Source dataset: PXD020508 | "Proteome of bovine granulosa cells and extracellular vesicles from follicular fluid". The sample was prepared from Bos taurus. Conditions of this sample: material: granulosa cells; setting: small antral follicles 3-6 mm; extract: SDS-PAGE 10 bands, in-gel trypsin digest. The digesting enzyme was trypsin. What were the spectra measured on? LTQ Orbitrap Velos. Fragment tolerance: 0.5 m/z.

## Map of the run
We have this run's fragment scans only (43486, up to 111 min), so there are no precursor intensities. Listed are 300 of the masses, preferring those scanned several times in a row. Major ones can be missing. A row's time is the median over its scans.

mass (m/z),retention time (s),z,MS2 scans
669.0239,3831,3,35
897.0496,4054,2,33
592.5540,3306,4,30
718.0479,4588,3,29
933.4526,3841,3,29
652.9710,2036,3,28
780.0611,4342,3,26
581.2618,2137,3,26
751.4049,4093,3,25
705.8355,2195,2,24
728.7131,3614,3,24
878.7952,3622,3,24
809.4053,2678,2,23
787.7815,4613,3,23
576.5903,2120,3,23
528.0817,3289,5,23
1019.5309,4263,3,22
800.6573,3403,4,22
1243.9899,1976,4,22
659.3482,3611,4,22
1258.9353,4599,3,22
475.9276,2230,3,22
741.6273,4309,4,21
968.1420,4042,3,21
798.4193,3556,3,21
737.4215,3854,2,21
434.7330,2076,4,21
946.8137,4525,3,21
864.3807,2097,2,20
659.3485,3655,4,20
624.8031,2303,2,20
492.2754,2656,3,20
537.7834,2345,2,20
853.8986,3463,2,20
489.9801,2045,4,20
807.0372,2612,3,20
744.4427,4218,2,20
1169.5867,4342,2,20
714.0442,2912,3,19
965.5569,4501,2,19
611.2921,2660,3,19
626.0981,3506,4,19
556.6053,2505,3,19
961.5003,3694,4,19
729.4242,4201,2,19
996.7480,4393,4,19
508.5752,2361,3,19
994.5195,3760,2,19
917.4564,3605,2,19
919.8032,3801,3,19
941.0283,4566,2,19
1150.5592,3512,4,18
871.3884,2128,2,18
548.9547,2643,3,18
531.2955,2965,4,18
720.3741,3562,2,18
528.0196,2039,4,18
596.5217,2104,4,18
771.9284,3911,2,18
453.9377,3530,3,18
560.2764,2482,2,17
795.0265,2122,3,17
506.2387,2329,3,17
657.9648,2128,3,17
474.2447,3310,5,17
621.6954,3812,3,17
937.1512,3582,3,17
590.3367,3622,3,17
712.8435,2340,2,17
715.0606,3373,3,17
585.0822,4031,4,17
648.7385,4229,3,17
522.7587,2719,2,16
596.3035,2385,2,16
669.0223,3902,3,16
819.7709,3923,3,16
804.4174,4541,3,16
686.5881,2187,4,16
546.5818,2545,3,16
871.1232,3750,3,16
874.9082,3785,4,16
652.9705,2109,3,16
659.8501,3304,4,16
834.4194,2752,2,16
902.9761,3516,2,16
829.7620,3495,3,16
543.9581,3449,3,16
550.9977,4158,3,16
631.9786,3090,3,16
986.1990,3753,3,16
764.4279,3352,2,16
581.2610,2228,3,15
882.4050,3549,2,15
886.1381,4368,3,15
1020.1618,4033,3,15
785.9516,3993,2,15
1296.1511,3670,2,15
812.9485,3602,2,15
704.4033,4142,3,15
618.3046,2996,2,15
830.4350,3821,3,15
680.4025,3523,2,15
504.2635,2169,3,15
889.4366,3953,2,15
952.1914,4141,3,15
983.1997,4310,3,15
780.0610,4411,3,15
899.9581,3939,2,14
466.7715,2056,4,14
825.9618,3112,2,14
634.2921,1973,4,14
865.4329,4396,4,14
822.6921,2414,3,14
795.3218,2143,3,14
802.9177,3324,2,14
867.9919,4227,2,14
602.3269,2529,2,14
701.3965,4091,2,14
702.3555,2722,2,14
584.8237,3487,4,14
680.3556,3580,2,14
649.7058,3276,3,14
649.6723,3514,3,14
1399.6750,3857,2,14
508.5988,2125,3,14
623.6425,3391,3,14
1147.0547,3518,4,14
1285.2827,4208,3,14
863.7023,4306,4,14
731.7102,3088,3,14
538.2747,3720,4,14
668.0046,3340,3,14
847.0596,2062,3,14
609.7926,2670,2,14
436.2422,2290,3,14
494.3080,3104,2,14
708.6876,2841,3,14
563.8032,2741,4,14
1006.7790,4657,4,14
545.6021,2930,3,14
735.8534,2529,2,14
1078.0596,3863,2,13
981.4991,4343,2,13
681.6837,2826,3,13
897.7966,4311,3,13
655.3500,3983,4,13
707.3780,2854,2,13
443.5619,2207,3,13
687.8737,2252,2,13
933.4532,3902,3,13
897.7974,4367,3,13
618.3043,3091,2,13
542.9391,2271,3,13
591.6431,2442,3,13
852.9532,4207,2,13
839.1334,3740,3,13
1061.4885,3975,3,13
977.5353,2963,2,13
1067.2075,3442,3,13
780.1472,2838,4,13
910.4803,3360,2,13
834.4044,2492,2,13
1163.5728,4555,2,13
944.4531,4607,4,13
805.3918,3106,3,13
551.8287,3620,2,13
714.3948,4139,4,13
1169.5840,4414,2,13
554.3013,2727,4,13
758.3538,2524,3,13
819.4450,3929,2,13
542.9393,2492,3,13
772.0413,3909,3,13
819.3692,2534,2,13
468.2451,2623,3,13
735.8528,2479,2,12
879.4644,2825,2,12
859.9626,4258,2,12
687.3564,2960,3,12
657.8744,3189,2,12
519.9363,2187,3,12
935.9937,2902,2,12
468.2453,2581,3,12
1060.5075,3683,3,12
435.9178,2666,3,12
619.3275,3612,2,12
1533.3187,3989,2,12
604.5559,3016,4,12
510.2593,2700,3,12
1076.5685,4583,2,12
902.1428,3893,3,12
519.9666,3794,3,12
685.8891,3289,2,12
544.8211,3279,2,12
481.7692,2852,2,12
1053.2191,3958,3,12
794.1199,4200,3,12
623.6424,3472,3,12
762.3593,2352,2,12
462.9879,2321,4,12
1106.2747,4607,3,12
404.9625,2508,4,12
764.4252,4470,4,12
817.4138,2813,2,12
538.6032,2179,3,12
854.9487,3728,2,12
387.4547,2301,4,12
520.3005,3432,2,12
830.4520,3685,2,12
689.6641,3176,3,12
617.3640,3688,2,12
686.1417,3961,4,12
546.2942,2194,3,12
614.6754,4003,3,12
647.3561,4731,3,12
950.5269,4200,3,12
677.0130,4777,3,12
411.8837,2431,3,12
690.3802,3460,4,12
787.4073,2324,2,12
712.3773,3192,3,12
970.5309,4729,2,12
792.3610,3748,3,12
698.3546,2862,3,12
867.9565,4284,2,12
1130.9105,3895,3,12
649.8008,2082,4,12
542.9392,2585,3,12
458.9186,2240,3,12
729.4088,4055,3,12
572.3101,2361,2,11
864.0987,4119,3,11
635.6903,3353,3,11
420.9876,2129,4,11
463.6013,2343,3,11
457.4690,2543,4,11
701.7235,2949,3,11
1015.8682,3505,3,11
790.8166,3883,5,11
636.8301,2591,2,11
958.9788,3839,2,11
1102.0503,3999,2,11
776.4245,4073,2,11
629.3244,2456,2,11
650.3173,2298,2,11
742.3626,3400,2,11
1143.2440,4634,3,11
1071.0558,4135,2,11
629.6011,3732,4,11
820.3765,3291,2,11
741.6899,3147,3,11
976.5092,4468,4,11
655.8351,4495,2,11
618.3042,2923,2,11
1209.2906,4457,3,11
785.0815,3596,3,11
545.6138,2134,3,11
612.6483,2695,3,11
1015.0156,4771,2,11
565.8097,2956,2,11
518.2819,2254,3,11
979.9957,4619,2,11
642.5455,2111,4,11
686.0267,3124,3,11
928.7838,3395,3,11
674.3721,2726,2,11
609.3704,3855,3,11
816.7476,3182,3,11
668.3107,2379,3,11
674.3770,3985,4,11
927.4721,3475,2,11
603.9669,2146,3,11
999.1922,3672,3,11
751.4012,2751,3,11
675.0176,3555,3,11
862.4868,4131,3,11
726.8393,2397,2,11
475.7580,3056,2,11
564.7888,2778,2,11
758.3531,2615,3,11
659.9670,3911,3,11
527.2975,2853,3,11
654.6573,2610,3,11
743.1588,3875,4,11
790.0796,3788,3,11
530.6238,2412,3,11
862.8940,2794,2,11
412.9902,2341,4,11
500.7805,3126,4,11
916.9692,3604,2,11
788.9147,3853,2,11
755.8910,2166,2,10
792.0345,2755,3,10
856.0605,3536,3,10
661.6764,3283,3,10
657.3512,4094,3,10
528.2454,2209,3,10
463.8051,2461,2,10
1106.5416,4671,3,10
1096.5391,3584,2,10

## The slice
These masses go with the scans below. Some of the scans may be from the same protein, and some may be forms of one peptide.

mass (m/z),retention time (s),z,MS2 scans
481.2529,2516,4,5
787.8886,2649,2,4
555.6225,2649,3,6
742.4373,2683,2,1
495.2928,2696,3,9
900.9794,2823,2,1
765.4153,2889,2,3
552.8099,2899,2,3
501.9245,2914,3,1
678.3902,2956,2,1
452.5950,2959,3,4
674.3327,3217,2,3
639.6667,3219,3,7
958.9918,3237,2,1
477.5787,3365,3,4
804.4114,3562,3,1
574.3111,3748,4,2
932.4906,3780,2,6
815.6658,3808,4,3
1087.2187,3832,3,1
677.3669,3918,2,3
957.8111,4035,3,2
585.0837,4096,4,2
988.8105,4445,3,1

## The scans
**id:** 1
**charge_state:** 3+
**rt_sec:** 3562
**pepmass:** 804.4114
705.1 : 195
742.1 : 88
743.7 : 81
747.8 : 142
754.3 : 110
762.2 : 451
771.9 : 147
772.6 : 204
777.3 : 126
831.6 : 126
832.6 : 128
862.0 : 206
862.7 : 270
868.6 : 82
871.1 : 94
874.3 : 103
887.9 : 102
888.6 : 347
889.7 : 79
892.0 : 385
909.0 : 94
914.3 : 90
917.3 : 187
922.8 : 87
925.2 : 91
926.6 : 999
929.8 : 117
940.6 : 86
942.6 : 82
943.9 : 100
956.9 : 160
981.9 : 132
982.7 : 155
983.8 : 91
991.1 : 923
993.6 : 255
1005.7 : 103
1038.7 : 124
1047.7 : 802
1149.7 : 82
Candidates:
#1 LGM(ox)LEETVNPEAQKFIDAVYK, probability 90%
From: Cholesterol side-chain cleavage enzyme, mitochondrial (CYP11A1, P00189)
Matched peaks: 705.1: y12++, 762.2: y13++, 862.0: y15++, 926.6: y16++, 991.1: y17++, 1047.7: y18++, 1149.7: y20++, 909.0: b16++

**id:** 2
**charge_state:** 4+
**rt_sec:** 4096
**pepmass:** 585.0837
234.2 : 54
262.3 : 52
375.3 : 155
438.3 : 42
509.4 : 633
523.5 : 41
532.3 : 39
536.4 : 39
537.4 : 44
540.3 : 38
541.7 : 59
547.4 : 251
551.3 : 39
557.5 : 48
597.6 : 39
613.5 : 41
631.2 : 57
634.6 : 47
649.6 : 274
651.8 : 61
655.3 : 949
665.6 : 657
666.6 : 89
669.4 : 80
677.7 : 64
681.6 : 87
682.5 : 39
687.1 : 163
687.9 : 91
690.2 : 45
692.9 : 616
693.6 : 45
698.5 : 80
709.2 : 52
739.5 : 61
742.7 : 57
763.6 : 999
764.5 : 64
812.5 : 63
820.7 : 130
Candidates:
#1 NFIPLLNPVSQDFVSLLHKR, probability 90%
From: Cholesterol side-chain cleavage enzyme, mitochondrial (CYP11A1, P00189)
Matched peaks: 665.6: y11++, 763.6: y13++, 509.4: y13+++, 820.7: y14++, 547.4: y14+++, 655.3: y17+++, 692.9: y18+++, 262.3: b2, 375.3: b3, 698.5: b6, 812.5: b7, 536.4: y4-NH3, 234.2: a2, 687.1: y18-H2O+++ or y18-NH3+++

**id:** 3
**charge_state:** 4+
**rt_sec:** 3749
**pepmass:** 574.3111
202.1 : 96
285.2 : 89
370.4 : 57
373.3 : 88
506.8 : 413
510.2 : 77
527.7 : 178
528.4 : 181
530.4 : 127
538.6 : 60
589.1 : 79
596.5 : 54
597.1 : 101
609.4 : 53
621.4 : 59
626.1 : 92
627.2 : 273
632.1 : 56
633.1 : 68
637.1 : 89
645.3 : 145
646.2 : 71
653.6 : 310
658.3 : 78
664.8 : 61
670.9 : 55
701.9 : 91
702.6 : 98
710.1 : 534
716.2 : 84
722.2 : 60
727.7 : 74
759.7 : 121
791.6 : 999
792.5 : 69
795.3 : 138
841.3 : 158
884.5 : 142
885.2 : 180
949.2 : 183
Candidates:
#1 LGNLESVYIIHPEDVAHLFK, probability 99%
From: Cholesterol side-chain cleavage enzyme, mitochondrial (CYP11A1, P00189)
Matched peaks: 597.1: y10++, 653.6: y11++, 710.1: y12++, 791.6: y13++, 841.3: y14++, 884.5: y15++, 949.2: y16++, 633.1: y16+++, 670.9: y17+++, 285.2: b3, 510.2: b5-NH3, 528.4: y9++ or y13+++

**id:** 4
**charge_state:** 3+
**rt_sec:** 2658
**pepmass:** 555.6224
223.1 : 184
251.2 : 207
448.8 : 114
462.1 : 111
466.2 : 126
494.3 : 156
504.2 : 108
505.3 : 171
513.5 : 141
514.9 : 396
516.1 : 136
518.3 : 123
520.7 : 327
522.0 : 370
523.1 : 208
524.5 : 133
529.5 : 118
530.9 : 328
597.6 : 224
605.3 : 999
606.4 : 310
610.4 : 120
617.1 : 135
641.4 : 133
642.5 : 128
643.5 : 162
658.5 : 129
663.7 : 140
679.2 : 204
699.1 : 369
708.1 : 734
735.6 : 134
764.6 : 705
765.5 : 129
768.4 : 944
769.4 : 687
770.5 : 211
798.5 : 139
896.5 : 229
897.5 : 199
Candidates:
#1 HIENFQKYGPIYR, probability 99%
From: Cholesterol side-chain cleavage enzyme, mitochondrial (CYP11A1, P00189)
Matched peaks: 605.3: y5, 768.4: y6, 896.5: y7, 448.8: y7++, 643.5: y10++, 708.1: y11++, 764.6: y12++, 251.2: b2, 494.3: b4, 641.4: b5, 530.9: b8++, 522.0: b8-H2O++, 223.1: a2, 606.4: y5 13C

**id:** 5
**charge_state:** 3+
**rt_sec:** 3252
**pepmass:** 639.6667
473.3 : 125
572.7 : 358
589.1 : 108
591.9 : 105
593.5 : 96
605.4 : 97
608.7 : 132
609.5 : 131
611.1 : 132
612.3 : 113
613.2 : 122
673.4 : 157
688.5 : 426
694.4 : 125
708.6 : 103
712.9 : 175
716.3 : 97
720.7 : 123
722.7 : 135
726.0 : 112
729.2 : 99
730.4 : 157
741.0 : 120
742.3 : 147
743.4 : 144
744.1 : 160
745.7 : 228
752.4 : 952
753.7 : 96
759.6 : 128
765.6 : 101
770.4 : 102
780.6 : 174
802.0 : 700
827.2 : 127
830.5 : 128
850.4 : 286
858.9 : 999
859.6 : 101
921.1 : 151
Candidates:
#1 SLNVQEM(ox)LREEVLNAR, probability 99%
From: Cholesterol side-chain cleavage enzyme, mitochondrial (CYP11A1, P00189)
Matched peaks: 473.3: y4, 572.7: y5, 830.5: y7, 688.5: y11++, 752.4: y12++, 802.0: y13++, 858.9: y14++, 673.4: b11++

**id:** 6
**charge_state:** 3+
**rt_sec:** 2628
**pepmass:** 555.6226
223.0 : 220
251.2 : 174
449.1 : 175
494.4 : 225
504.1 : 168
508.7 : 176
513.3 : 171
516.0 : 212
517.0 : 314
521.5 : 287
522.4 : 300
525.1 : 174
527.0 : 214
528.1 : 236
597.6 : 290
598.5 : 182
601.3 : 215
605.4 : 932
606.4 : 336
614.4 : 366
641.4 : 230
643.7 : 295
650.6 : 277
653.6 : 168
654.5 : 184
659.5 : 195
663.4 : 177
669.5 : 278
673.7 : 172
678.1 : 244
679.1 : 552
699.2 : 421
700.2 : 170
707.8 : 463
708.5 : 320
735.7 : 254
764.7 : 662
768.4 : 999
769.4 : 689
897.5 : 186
Same precursor as scan 4. Recurring here: scan 4's b2, b4, b5, y5, y6, y10++, y11++ and y12++.
Candidates:
#1 HIENFQKYGPIYR, probability 99%
From: Cholesterol side-chain cleavage enzyme, mitochondrial (CYP11A1, P00189)
Matched peaks: 605.4: y5, 768.4: y6, 643.7: y10++, 707.8: y11++, 764.7: y12++, 251.2: b2, 494.4: b4, 641.4: b5, 897.5: b7, 449.1: y7++ or b7++, 606.4: y5 13C

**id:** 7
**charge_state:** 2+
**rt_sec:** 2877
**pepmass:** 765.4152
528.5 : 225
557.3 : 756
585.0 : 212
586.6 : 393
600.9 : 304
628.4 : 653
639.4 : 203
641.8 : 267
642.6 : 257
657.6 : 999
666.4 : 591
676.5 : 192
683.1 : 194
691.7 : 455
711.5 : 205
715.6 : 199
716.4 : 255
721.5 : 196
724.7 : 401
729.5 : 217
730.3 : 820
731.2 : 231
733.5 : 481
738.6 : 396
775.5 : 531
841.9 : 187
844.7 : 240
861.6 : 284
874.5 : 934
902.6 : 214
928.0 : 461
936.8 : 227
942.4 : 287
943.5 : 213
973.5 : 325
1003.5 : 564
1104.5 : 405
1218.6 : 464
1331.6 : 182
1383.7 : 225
Candidates:
#1 VVLNTEVM(ox)APEAIK, probability 99%
From: Cholesterol side-chain cleavage enzyme, mitochondrial (CYP11A1, P00189)
Matched peaks: 557.3: y5, 628.4: y6, 775.5: y7, 874.5: y8, 1003.5: y9, 1104.5: y10, 1218.6: y11, 1331.6: y12, 666.4: y12++, 902.6: b8, 973.5: b9, 1383.7: b13, 639.4: b6-NH3

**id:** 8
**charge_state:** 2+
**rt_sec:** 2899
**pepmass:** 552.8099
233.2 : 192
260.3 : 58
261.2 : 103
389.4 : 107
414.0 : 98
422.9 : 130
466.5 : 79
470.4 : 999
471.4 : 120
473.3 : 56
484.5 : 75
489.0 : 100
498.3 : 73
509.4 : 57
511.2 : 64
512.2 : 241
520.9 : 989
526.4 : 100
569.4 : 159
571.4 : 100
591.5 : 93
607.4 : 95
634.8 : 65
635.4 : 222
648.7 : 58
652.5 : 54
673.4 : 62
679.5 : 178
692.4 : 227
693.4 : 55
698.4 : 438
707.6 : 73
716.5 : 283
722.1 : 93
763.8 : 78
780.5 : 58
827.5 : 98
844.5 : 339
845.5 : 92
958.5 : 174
Candidates:
#1 M(ox)LQM(ox)VPLLK, probability 99%
From: Cholesterol side-chain cleavage enzyme, mitochondrial (CYP11A1, P00189)
Matched peaks: 260.3: y2, 470.4: y4, 569.4: y5, 716.5: y6, 844.5: y7, 422.9: y7++, 261.2: b2, 389.4: b3, 635.4: b5, 845.5: b7, 958.5: b8, 233.2: a2, 827.5: y7-NH3 or b7-H2O, 471.4: y4 13C

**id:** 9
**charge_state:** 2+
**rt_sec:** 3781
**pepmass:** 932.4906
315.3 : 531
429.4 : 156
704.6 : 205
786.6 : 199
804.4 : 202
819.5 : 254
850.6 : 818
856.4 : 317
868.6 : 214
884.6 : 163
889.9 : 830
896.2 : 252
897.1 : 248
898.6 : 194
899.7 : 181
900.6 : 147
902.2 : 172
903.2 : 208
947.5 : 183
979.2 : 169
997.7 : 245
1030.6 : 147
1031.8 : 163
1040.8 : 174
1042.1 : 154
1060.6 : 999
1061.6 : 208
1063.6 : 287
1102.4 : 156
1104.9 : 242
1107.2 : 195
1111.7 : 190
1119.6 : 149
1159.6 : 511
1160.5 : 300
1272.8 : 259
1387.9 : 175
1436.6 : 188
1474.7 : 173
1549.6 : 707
Candidates:
#1 YPESDLVLQDYLIPAK, probability 99%
From: Cholesterol side-chain cleavage enzyme, mitochondrial (CYP11A1, P00189)
Matched peaks: 315.3: y3, 704.6: y6, 819.5: y7, 947.5: y8, 1060.6: y9, 1159.6: y10, 1272.8: y11, 1387.9: y12, 1474.7: y13, 804.4: b7, 1436.6: b12, 1549.6: b13, 1061.6: y9 13C

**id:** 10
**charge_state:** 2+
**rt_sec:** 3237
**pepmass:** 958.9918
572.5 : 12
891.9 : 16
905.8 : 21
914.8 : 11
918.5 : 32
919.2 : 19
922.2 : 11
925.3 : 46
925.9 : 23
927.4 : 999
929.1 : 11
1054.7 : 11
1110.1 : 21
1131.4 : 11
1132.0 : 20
Candidates:
#1 SLNVQEM(ox)LREEVLNAR, probability 60%
From: Cholesterol side-chain cleavage enzyme, mitochondrial (CYP11A1, P00189), if the peptide is right
Matched peaks: nothing assigned

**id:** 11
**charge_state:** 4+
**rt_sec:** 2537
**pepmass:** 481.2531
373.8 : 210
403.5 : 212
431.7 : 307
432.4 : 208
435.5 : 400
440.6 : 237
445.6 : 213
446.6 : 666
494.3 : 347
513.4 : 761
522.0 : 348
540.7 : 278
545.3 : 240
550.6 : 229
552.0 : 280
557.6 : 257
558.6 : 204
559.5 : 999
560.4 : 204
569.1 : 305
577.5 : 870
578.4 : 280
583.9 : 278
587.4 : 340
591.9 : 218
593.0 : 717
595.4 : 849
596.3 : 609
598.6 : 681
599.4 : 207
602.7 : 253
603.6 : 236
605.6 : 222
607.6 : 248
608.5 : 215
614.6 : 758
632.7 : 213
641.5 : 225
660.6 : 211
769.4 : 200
Candidates:
#1 HIENFQKYGPIYREK, probability 99%
From: Cholesterol side-chain cleavage enzyme, mitochondrial (CYP11A1, P00189)
Matched peaks: 595.4: y4, 431.7: y7++, 513.4: y8++, 577.5: y9++, 641.5: y10++, 494.3: b4, 769.4: b6, 559.5: b9++

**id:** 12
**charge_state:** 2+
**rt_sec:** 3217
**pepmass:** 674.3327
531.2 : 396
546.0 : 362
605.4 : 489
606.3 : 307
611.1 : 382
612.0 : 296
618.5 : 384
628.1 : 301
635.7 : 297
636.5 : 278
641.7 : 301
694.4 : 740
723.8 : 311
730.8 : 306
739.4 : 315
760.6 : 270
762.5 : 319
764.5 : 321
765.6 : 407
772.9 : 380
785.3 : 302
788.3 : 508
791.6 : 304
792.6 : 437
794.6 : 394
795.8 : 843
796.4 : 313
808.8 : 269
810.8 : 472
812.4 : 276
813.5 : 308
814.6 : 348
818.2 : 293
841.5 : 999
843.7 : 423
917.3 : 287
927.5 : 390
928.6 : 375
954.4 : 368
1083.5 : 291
Candidates:
#1 YTEIFYQDLR, probability 99%
From: Cholesterol side-chain cleavage enzyme, mitochondrial (CYP11A1, P00189)
Matched peaks: 531.2: y4, 694.4: y5, 841.5: y6, 954.4: y7, 1083.5: y8, 636.5: b5-H2O

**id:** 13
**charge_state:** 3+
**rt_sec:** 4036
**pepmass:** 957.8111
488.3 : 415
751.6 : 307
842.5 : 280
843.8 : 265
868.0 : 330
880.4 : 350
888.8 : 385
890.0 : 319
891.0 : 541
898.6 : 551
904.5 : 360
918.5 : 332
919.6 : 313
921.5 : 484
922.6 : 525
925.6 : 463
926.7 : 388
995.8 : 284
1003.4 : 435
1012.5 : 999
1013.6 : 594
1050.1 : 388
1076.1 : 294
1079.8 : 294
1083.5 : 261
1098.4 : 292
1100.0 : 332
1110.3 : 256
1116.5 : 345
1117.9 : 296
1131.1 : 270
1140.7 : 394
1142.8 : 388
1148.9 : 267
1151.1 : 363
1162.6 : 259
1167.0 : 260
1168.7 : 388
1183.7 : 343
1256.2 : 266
Candidates:
#1 LWEKAEM(ox)VIEQNTDGVNFYNILTK, probability 85%
From: Carboxypeptidase (SCPEP1, Q2NKZ9)
Matched peaks: 751.6: y6, 898.6: y7, 1012.5: y8, 1168.7: y10, 904.5: b7, 1003.4: b8, 1116.5: b9, 1142.8: b19++, 1256.2: b21++, 843.8: b14-H2O++ or b14-NH3++, 1013.6: y8 13C

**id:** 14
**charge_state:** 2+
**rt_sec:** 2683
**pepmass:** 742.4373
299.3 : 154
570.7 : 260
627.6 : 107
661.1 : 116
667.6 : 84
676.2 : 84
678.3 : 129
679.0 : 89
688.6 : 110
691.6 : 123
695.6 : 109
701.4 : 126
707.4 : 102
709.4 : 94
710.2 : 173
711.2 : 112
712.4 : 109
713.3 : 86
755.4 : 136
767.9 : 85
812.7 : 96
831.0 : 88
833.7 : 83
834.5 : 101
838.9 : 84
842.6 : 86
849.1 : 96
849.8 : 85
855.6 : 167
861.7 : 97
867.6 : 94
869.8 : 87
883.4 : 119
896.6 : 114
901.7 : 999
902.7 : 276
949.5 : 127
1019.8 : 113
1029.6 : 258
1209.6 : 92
Candidates:
#1 YYQKPIGVLFKK, probability 99%
From: Cholesterol side-chain cleavage enzyme, mitochondrial (CYP11A1, P00189)
Matched peaks: 691.6: y6, 901.7: y8, 1029.6: y9, 661.1: y11++, 949.5: b8, 1209.6: b10, 299.3: a2, 902.7: y8 13C

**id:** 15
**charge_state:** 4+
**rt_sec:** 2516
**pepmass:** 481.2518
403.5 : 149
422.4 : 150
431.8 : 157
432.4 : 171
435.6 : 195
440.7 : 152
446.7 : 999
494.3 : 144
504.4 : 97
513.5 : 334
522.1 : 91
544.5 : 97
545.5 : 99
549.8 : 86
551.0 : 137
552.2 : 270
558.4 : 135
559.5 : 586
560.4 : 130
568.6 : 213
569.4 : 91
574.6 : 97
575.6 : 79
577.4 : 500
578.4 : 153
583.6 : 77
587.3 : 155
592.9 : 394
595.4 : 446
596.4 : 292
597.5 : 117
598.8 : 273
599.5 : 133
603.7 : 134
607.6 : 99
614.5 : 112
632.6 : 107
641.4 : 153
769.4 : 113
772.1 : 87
Same precursor as scan 11 and at about the same time. Recurring here: that scan's b4, b6, b9++, y4, y7++, y8++ and y9++.
Candidates:
#1 HIENFQKYGPIYREK, probability 99%
From: Cholesterol side-chain cleavage enzyme, mitochondrial (CYP11A1, P00189)
Matched peaks: 432.4: y3, 595.4: y4, 431.8: y7++, 513.5: y8++, 577.4: y9++, 772.1: y12++, 494.3: b4, 769.4: b6, 559.5: b9++, 592.9: b14+++, 641.4: b5 or y10++

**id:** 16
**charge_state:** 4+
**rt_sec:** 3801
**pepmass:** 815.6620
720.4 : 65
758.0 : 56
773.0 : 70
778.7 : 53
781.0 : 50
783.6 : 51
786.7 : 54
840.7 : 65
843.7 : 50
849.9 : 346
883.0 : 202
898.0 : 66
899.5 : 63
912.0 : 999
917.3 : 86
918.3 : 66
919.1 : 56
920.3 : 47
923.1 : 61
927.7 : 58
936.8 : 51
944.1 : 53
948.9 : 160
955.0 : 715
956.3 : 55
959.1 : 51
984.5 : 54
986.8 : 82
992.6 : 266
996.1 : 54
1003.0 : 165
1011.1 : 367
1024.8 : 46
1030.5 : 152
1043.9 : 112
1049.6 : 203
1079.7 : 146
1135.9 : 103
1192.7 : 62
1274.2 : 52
Compared with scan 3, the neutral mass is about 965.40 Da heavier. Shifted by that mass, divided by the ion's charge: that scan's y10++ to 1079.7 (y18++ here), y11++ to 1135.9 (y19++ here), y12++ to 1192.7 (y20++ here), y13++ to 1274.2 (y21++ here), y16+++ to 955.0 (y24+++ here).
Candidates:
#1 LGNLESVYIIHPEDVAHLFKFEGSYPER, probability 99%
From: Cholesterol side-chain cleavage enzyme, mitochondrial (CYP11A1, P00189)
Matched peaks: 984.5: y8, 898.0: y15++, 1011.1: y17++, 1079.7: y18++, 1135.9: y19++, 1192.7: y20++, 1274.2: y21++, 849.9: y21+++, 883.0: y22+++, 912.0: y23+++, 955.0: y24+++, 1030.5: y26+++, 1049.6: y27+++, 1043.9: y27-H2O+++ or y27-NH3+++

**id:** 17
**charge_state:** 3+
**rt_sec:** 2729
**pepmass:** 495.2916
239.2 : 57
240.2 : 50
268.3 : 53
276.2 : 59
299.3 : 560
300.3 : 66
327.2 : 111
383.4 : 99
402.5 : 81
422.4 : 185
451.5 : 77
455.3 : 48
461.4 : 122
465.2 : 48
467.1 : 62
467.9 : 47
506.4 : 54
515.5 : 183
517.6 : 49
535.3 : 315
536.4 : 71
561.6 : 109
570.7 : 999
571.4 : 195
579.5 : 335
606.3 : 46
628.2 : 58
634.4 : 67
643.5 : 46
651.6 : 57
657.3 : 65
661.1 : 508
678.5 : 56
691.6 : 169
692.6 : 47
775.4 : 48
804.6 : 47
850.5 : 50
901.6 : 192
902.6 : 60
Same neutral mass as scan 14, in a different charge state. Recurring here: scan 14's y6, y8 and y11++.
Candidates:
#1 YYQKPIGVLFKK, probability 99%
From: Cholesterol side-chain cleavage enzyme, mitochondrial (CYP11A1, P00189)
Matched peaks: 422.4: y3, 535.3: y4, 268.3: y4++, 634.4: y5, 691.6: y6, 804.6: y7, 901.6: y8, 451.5: y8++, 515.5: y9++, 579.5: y10++, 661.1: y11++, 327.2: b2, 455.3: b3, 850.5: b7, 775.4: b6-H2O, 299.3: a2, 536.4: y4 13C, 692.6: y6 13C, 902.6: y8 13C

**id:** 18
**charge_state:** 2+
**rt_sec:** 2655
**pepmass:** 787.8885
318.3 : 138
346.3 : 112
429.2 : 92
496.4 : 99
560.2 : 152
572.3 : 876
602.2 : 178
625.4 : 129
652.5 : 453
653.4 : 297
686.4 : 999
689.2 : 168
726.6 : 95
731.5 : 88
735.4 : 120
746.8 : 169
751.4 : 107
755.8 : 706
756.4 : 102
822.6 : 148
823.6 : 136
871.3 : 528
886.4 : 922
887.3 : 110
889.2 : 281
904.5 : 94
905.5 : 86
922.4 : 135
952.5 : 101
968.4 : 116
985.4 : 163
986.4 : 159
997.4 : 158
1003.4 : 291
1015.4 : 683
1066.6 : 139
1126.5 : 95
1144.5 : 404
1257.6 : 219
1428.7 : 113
Candidates:
#1 LGM(ox)LEETVNPEAQK, probability 99%
From: Cholesterol side-chain cleavage enzyme, mitochondrial (CYP11A1, P00189)
Matched peaks: 346.3: y3, 572.3: y5, 686.4: y6, 886.4: y8, 1015.4: y9, 1144.5: y10, 1257.6: y11, 731.5: y13++, 318.3: b3, 560.2: b5, 689.2: b6, 889.2: b8, 1003.4: b9, 1428.7: b13, 997.4: y9-H2O, 1126.5: y10-H2O, 871.3: b8-H2O, 985.4: b9-H2O, 887.3: y8 13C

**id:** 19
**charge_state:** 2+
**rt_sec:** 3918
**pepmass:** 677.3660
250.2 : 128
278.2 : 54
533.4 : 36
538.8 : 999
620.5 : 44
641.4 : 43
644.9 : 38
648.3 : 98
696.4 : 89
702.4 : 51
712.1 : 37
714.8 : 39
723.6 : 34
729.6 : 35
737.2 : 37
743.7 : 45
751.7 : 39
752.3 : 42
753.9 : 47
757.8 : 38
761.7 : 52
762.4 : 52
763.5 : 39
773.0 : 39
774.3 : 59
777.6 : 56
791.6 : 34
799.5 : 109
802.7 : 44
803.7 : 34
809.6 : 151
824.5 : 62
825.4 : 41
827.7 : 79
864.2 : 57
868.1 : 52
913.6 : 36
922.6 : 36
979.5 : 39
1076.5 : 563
Candidates:
#1 NYPGILYC(cam)LLK, probability 99%
From: Cholesterol side-chain cleavage enzyme, mitochondrial (CYP11A1, P00189)
Matched peaks: 533.4: y4, 696.4: y5, 809.6: y6, 922.6: y7, 1076.5: y9, 538.8: y9++, 620.5: y10++, 278.2: b2, 641.4: b6-NH3, 250.2: a2

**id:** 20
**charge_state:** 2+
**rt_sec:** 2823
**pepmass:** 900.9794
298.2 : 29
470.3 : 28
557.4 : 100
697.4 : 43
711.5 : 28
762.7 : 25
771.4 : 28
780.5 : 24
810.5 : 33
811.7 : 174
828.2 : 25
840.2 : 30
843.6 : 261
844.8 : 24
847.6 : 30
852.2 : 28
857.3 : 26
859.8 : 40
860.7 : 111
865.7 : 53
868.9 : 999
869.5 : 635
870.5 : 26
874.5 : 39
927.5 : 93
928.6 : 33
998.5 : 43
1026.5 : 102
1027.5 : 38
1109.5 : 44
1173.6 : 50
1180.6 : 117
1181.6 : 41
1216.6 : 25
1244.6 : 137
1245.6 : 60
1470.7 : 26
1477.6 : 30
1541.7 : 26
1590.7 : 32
Compared with scan 7, this peptide measures about 271.13 Da heavier. Shared peaks include that scan's y5 and y8. Shifted by that mass: scan 7's b8 to 1173.6 (b10 here), b9 to 1244.6 (b11 here).
Candidates:
#1 DRVVLNTEVM(ox)APEAIK, probability 99%
From: Cholesterol side-chain cleavage enzyme, mitochondrial (CYP11A1, P00189)
Matched peaks: 557.4: y5, 874.5: y8, 843.6: y15++, 470.3: b4, 697.4: b6, 927.5: b8, 1026.5: b9, 1173.6: b10, 1244.6: b11, 1470.7: b13, 1541.7: b14, 771.4: b14++, 780.5: b7-H2O, 998.5: a9, 1216.6: a11, 928.6: b8 13C, 1027.5: b9 13C, 1245.6: b11 13C

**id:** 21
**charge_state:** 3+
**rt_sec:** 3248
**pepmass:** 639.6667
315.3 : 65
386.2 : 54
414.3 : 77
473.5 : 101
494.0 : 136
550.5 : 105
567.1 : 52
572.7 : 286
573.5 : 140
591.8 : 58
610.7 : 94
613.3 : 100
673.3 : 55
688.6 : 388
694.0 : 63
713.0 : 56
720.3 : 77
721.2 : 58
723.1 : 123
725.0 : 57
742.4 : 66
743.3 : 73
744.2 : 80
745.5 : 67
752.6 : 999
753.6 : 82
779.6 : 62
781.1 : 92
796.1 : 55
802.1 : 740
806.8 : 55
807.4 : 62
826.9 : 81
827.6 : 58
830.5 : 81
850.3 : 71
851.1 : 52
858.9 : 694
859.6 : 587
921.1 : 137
The same precursor as scan 5 and at about the same time. Shared peaks include that scan's b11++, y4, y5, y7, y11++, y12++, y13++ and y14++.
Candidates:
#1 SLNVQEM(ox)LREEVLNAR, probability 99%
From: Cholesterol side-chain cleavage enzyme, mitochondrial (CYP11A1, P00189)
Matched peaks: 473.5: y4, 572.7: y5, 830.5: y7, 494.0: y8++, 550.5: y9++, 688.6: y11++, 752.6: y12++, 802.1: y13++, 858.9: y14++, 610.7: y15+++, 315.3: b3, 414.3: b4, 673.3: b11++, 723.1: b12++, 779.6: b13++

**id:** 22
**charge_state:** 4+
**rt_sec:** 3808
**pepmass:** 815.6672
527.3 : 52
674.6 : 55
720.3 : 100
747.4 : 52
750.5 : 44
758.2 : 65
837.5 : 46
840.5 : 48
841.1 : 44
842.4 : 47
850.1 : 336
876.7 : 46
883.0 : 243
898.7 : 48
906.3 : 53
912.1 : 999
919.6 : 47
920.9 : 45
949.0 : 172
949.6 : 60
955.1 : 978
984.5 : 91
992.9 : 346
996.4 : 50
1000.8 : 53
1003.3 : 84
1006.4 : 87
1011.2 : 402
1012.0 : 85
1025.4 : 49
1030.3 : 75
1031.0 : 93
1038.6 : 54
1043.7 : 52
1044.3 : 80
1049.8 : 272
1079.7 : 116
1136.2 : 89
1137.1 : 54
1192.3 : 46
Same precursor as scan 16 and at about the same time. The peaks in common include scan 16's y17++, y18++, y19++, y21+++, y22+++, y23+++, y24+++ and y27+++.
Candidates:
#1 LGNLESVYIIHPEDVAHLFKFEGSYPER, probability 99%
From: Cholesterol side-chain cleavage enzyme, mitochondrial (CYP11A1, P00189)
Matched peaks: 837.5: y7, 984.5: y8, 1011.2: y17++, 1079.7: y18++, 720.3: y18+++, 1136.2: y19++, 850.1: y21+++, 883.0: y22+++, 912.1: y23+++, 955.1: y24+++, 992.9: y25+++, 1049.8: y27+++, 527.3: b5, 949.0: y24-H2O+++

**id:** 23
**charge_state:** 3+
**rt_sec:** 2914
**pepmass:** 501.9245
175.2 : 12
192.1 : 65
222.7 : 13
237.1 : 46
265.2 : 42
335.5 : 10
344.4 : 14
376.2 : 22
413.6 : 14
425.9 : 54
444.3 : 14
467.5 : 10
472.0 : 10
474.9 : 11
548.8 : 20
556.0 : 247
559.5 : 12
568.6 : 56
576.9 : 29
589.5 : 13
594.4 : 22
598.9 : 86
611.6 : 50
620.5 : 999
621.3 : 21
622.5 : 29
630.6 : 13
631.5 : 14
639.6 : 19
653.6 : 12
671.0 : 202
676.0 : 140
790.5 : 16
Candidates:
#1 YTEIFYQDLRR, probability 99%
From: Cholesterol side-chain cleavage enzyme, mitochondrial (CYP11A1, P00189)
Matched peaks: 425.9: y6++, 556.0: y8++, 620.5: y9++, 671.0: y10++, 265.2: b2, 376.2: b3-H2O, 237.1: a2

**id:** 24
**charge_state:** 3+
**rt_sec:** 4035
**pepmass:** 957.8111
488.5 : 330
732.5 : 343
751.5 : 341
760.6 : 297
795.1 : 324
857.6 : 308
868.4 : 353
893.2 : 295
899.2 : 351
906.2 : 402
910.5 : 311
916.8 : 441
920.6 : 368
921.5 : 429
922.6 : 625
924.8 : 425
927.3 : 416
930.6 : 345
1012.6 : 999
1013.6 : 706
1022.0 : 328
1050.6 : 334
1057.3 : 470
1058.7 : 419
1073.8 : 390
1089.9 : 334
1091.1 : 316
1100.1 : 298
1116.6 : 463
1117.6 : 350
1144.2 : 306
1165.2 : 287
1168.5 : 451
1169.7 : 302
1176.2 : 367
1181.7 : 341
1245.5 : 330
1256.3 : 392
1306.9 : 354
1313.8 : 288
Same precursor as scan 13 and at about the same time. Shared peaks include that scan's b9, b21++, y6, y8 and y10.
Candidates:
#1 LWEKAEM(ox)VIEQNTDGVNFYNILTK, probability 90%
From: Carboxypeptidase (SCPEP1, Q2NKZ9)
Matched peaks: 751.5: y6, 1012.6: y8, 1168.5: y10, 1116.6: b9, 1245.5: b10, 795.1: b13++, 930.6: b16++, 1256.3: b21++, 1013.6: y8 13C, 1117.6: b9 13C, 1169.7: y10 13C

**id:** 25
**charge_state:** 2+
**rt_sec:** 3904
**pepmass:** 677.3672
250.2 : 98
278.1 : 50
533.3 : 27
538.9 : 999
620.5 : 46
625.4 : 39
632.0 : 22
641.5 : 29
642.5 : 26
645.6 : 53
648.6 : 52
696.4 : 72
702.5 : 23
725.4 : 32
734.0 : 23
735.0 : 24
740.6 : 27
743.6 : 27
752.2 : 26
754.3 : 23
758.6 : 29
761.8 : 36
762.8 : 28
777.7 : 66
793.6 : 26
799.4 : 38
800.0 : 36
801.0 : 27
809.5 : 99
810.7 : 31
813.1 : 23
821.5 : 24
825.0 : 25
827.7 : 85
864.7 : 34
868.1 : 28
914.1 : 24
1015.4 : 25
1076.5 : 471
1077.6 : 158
The same precursor as scan 19 and at about the same time. The peaks in common include that scan's b2, y4, y5, y6, y9, y9++ and y10++.
Candidates:
#1 NYPGILYC(cam)LLK, probability 99%
From: Cholesterol side-chain cleavage enzyme, mitochondrial (CYP11A1, P00189)
Matched peaks: 533.3: y4, 696.4: y5, 809.5: y6, 1076.5: y9, 538.9: y9++, 620.5: y10++, 278.1: b2, 821.5: b7, 250.2: a2, 810.7: y6 13C, 1077.6: y9 13C

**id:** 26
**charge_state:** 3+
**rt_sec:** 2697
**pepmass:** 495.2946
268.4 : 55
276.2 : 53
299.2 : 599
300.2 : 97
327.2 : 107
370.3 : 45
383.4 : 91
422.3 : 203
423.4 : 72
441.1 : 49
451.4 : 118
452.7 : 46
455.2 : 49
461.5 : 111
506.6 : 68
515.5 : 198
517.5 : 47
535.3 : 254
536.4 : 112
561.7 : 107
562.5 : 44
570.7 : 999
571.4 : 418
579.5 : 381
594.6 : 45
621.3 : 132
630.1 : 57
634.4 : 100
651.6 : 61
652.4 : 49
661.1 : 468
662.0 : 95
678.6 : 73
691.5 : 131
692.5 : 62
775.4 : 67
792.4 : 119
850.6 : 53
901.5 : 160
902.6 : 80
The same neutral mass as scan 14, in a different charge state and at about the same time. Recurring here: scan 14's y6, y8 and y11++.
Candidates:
#1 YYQKPIGVLFKK, probability 99%
From: Cholesterol side-chain cleavage enzyme, mitochondrial (CYP11A1, P00189)
Matched peaks: 422.3: y3, 535.3: y4, 268.4: y4++, 634.4: y5, 691.5: y6, 901.5: y8, 451.4: y8++, 515.5: y9++, 579.5: y10++, 661.1: y11++, 327.2: b2, 455.2: b3, 850.6: b7, 775.4: b6-H2O, 299.2: a2, 423.4: y3 13C, 536.4: y4 13C, 692.5: y6 13C, 902.6: y8 13C

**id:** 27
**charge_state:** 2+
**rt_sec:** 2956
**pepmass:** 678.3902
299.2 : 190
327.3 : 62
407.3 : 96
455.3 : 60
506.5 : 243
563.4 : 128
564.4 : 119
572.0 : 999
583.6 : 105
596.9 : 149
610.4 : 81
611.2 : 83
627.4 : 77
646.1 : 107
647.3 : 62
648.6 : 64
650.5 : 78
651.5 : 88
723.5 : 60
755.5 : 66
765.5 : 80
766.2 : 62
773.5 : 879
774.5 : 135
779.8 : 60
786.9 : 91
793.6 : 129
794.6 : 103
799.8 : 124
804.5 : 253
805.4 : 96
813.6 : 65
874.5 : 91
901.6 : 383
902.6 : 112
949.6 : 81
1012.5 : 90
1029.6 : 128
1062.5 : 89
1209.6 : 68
Compared with scan 17, the neutral mass is about 128.09 Da lighter. The peaks in common include that scan's b2 and b3. Shifted by that mass, divided by the ion's charge: scan 17's y4 to 407.3 (y3 here), y5 to 506.5 (y4 here), y6 to 563.4 (y5 here), y8 to 773.5 (y7 here), y11++ to 596.9 (y10++ here).
Candidates:
#1 YYQKPIGVLFK, probability 99%
From: Cholesterol side-chain cleavage enzyme, mitochondrial (CYP11A1, P00189)
Matched peaks: 407.3: y3, 506.5: y4, 563.4: y5, 773.5: y7, 901.6: y8, 1029.6: y9, 596.9: y10++, 327.3: b2, 455.3: b3, 793.6: b6, 949.6: b8, 1062.5: b9, 1209.6: b10, 755.5: y7-H2O, 299.2: a2, 765.5: a6, 774.5: y7 13C, 902.6: y8 13C

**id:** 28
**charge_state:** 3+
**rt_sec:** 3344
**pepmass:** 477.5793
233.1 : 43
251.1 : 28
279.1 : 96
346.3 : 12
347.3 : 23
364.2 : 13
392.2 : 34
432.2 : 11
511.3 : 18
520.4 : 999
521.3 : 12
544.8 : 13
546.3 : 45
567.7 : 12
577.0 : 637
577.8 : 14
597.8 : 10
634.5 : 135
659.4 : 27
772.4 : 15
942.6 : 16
Candidates:
#1 YDIPPWLAYHR, probability 99%
From: Cholesterol side-chain cleavage enzyme, mitochondrial (CYP11A1, P00189)
Matched peaks: 546.3: y4, 659.4: y5, 942.6: y7, 520.4: y8++, 347.3: y8+++, 577.0: y9++, 634.5: y10++, 279.1: b2, 392.2: b3, 772.4: b6, 251.1: a2

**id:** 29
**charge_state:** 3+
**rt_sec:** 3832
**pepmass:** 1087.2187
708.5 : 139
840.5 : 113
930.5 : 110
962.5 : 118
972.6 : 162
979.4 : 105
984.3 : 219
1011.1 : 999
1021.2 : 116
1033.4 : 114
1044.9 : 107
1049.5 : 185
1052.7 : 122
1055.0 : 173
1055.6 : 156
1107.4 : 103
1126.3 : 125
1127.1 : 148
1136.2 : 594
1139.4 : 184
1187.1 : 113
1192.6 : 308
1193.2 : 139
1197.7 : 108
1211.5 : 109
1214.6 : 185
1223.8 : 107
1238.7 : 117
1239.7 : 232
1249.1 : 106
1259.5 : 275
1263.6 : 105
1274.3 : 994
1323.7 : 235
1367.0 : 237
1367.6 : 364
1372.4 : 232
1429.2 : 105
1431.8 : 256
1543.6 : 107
The same neutral mass as scan 22, at another charge and at about the same time. Shared peaks include that scan's y8, y17++ and y19++.
Candidates:
#1 LGNLESVYIIHPEDVAHLFKFEGSYPER, probability 99%
From: Cholesterol side-chain cleavage enzyme, mitochondrial (CYP11A1, P00189)
Matched peaks: 708.5: y6, 984.3: y8, 1259.5: y10, 1372.4: y11, 962.5: y16++, 1011.1: y17++, 1136.2: y19++, 1192.6: y20++, 1274.3: y21++, 1323.7: y22++, 1367.6: y23++, 1431.8: y24++, 1239.7: b11, 1543.6: b27++, 1127.1: y19-H2O++, 840.5: y14++ or b15++

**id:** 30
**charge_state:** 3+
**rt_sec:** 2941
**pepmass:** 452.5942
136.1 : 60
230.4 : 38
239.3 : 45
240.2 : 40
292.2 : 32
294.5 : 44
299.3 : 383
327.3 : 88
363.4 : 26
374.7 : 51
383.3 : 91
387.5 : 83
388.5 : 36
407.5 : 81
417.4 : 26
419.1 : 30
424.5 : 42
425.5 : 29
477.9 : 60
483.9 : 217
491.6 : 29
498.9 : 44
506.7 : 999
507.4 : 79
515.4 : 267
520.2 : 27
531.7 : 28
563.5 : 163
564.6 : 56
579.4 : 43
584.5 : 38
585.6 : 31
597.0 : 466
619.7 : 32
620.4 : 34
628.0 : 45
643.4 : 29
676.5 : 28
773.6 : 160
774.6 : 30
Same neutral mass as scan 27, in a different charge state and at about the same time. The peaks in common include scan 27's b2, y3, y4, y5, y7 and y10++.
Candidates:
#1 YYQKPIGVLFK, probability 99%
From: Cholesterol side-chain cleavage enzyme, mitochondrial (CYP11A1, P00189)
Matched peaks: 407.5: y3, 506.7: y4, 563.5: y5, 676.5: y6, 773.6: y7, 387.5: y7++, 515.4: y9++, 597.0: y10++, 327.3: b2, 299.3: a2, 564.6: y5 13C, 774.6: y7 13C

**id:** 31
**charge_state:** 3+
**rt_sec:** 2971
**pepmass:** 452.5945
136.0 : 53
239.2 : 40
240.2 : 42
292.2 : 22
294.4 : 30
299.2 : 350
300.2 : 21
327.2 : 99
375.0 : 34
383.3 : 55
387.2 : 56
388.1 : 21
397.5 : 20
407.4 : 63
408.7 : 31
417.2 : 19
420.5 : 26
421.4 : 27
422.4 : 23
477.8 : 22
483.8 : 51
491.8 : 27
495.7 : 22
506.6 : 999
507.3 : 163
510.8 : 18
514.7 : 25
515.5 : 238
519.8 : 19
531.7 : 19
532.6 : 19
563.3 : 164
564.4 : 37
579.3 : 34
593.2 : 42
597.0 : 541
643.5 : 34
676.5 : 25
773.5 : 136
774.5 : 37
The same precursor as scan 30. Shared peaks include scan 30's y3, y4, y5, y6, y7, y7++, y9++ and y10++.
Candidates:
#1 YYQKPIGVLFK, probability 99%
From: Cholesterol side-chain cleavage enzyme, mitochondrial (CYP11A1, P00189)
Matched peaks: 294.4: y2, 407.4: y3, 506.6: y4, 563.3: y5, 676.5: y6, 773.5: y7, 387.2: y7++, 515.5: y9++, 597.0: y10++, 327.2: b2, 397.5: b6++, 299.2: a2, 564.4: y5 13C, 774.5: y7 13C

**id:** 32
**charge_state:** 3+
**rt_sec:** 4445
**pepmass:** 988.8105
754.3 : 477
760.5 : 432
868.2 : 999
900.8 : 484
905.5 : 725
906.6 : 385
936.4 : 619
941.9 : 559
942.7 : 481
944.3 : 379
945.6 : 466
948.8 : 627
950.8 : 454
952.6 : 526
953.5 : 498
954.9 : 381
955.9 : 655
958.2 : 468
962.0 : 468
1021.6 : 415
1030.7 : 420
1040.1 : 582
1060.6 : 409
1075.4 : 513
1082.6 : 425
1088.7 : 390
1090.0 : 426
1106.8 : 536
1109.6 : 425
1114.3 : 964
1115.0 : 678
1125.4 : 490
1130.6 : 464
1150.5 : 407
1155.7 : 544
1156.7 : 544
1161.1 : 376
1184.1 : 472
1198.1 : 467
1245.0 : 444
Candidates:
#1 FVGDIKEDLFHFAFESITNVM(ox)FGER, probability 90%
From: Cholesterol side-chain cleavage enzyme, mitochondrial (CYP11A1, P00189)
Matched peaks: 754.3: y6, 1082.6: y9, 900.8: y15++, 1088.7: y18++, 760.5: b13++, 941.9: b16++, 1155.7: b20++

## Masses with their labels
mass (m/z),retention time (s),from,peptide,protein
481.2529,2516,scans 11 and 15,HIENFQKYGPIYREK,CYP11A1
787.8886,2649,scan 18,LGM(ox)LEETVNPEAQK,CYP11A1
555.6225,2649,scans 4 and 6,HIENFQKYGPIYR,CYP11A1
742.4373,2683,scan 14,YYQKPIGVLFKK,CYP11A1
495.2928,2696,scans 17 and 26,YYQKPIGVLFKK,CYP11A1
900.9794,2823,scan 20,DRVVLNTEVM(ox)APEAIK,CYP11A1
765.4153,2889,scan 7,VVLNTEVM(ox)APEAIK,CYP11A1
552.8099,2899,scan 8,M(ox)LQM(ox)VPLLK,CYP11A1
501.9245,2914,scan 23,YTEIFYQDLRR,CYP11A1
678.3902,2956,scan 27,YYQKPIGVLFK,CYP11A1
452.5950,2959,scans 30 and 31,YYQKPIGVLFK,CYP11A1
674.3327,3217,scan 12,YTEIFYQDLR,CYP11A1
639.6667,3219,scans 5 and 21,SLNVQEM(ox)LREEVLNAR,CYP11A1
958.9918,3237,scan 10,SLNVQEM(ox)LREEVLNAR (uncertain),"CYP11A1, if the peptide is right"
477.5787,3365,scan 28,YDIPPWLAYHR,CYP11A1
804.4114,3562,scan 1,LGM(ox)LEETVNPEAQKFIDAVYK,CYP11A1
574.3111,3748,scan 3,LGNLESVYIIHPEDVAHLFK,CYP11A1
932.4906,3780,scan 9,YPESDLVLQDYLIPAK,CYP11A1
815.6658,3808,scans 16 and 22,LGNLESVYIIHPEDVAHLFKFEGSYPER,CYP11A1
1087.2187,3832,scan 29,LGNLESVYIIHPEDVAHLFKFEGSYPER,CYP11A1
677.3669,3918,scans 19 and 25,NYPGILYC(cam)LLK,CYP11A1
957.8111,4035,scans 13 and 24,LWEKAEM(ox)VIEQNTDGVNFYNILTK,SCPEP1
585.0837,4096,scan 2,NFIPLLNPVSQDFVSLLHKR,CYP11A1
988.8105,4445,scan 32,FVGDIKEDLFHFAFESITNVM(ox)FGER,CYP11A1

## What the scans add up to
- Scans 1, 2, 3, 4, 5, 6, 7, 8, 9, 11, 12, 14, 15, 16, 17, 18, 19, 20, 21, 22, 23, 25, 26, 27, 28, 29, 30, 31 and 32: 19 peptides of Cholesterol side-chain cleavage enzyme, mitochondrial (CYP11A1, P00189). These scans cover residues 78-143, 150-185, 194-239, 280-290, 296-306, 344-359, 369-377 and 396-411 of its 520 residues. Scan 10 may belong here too.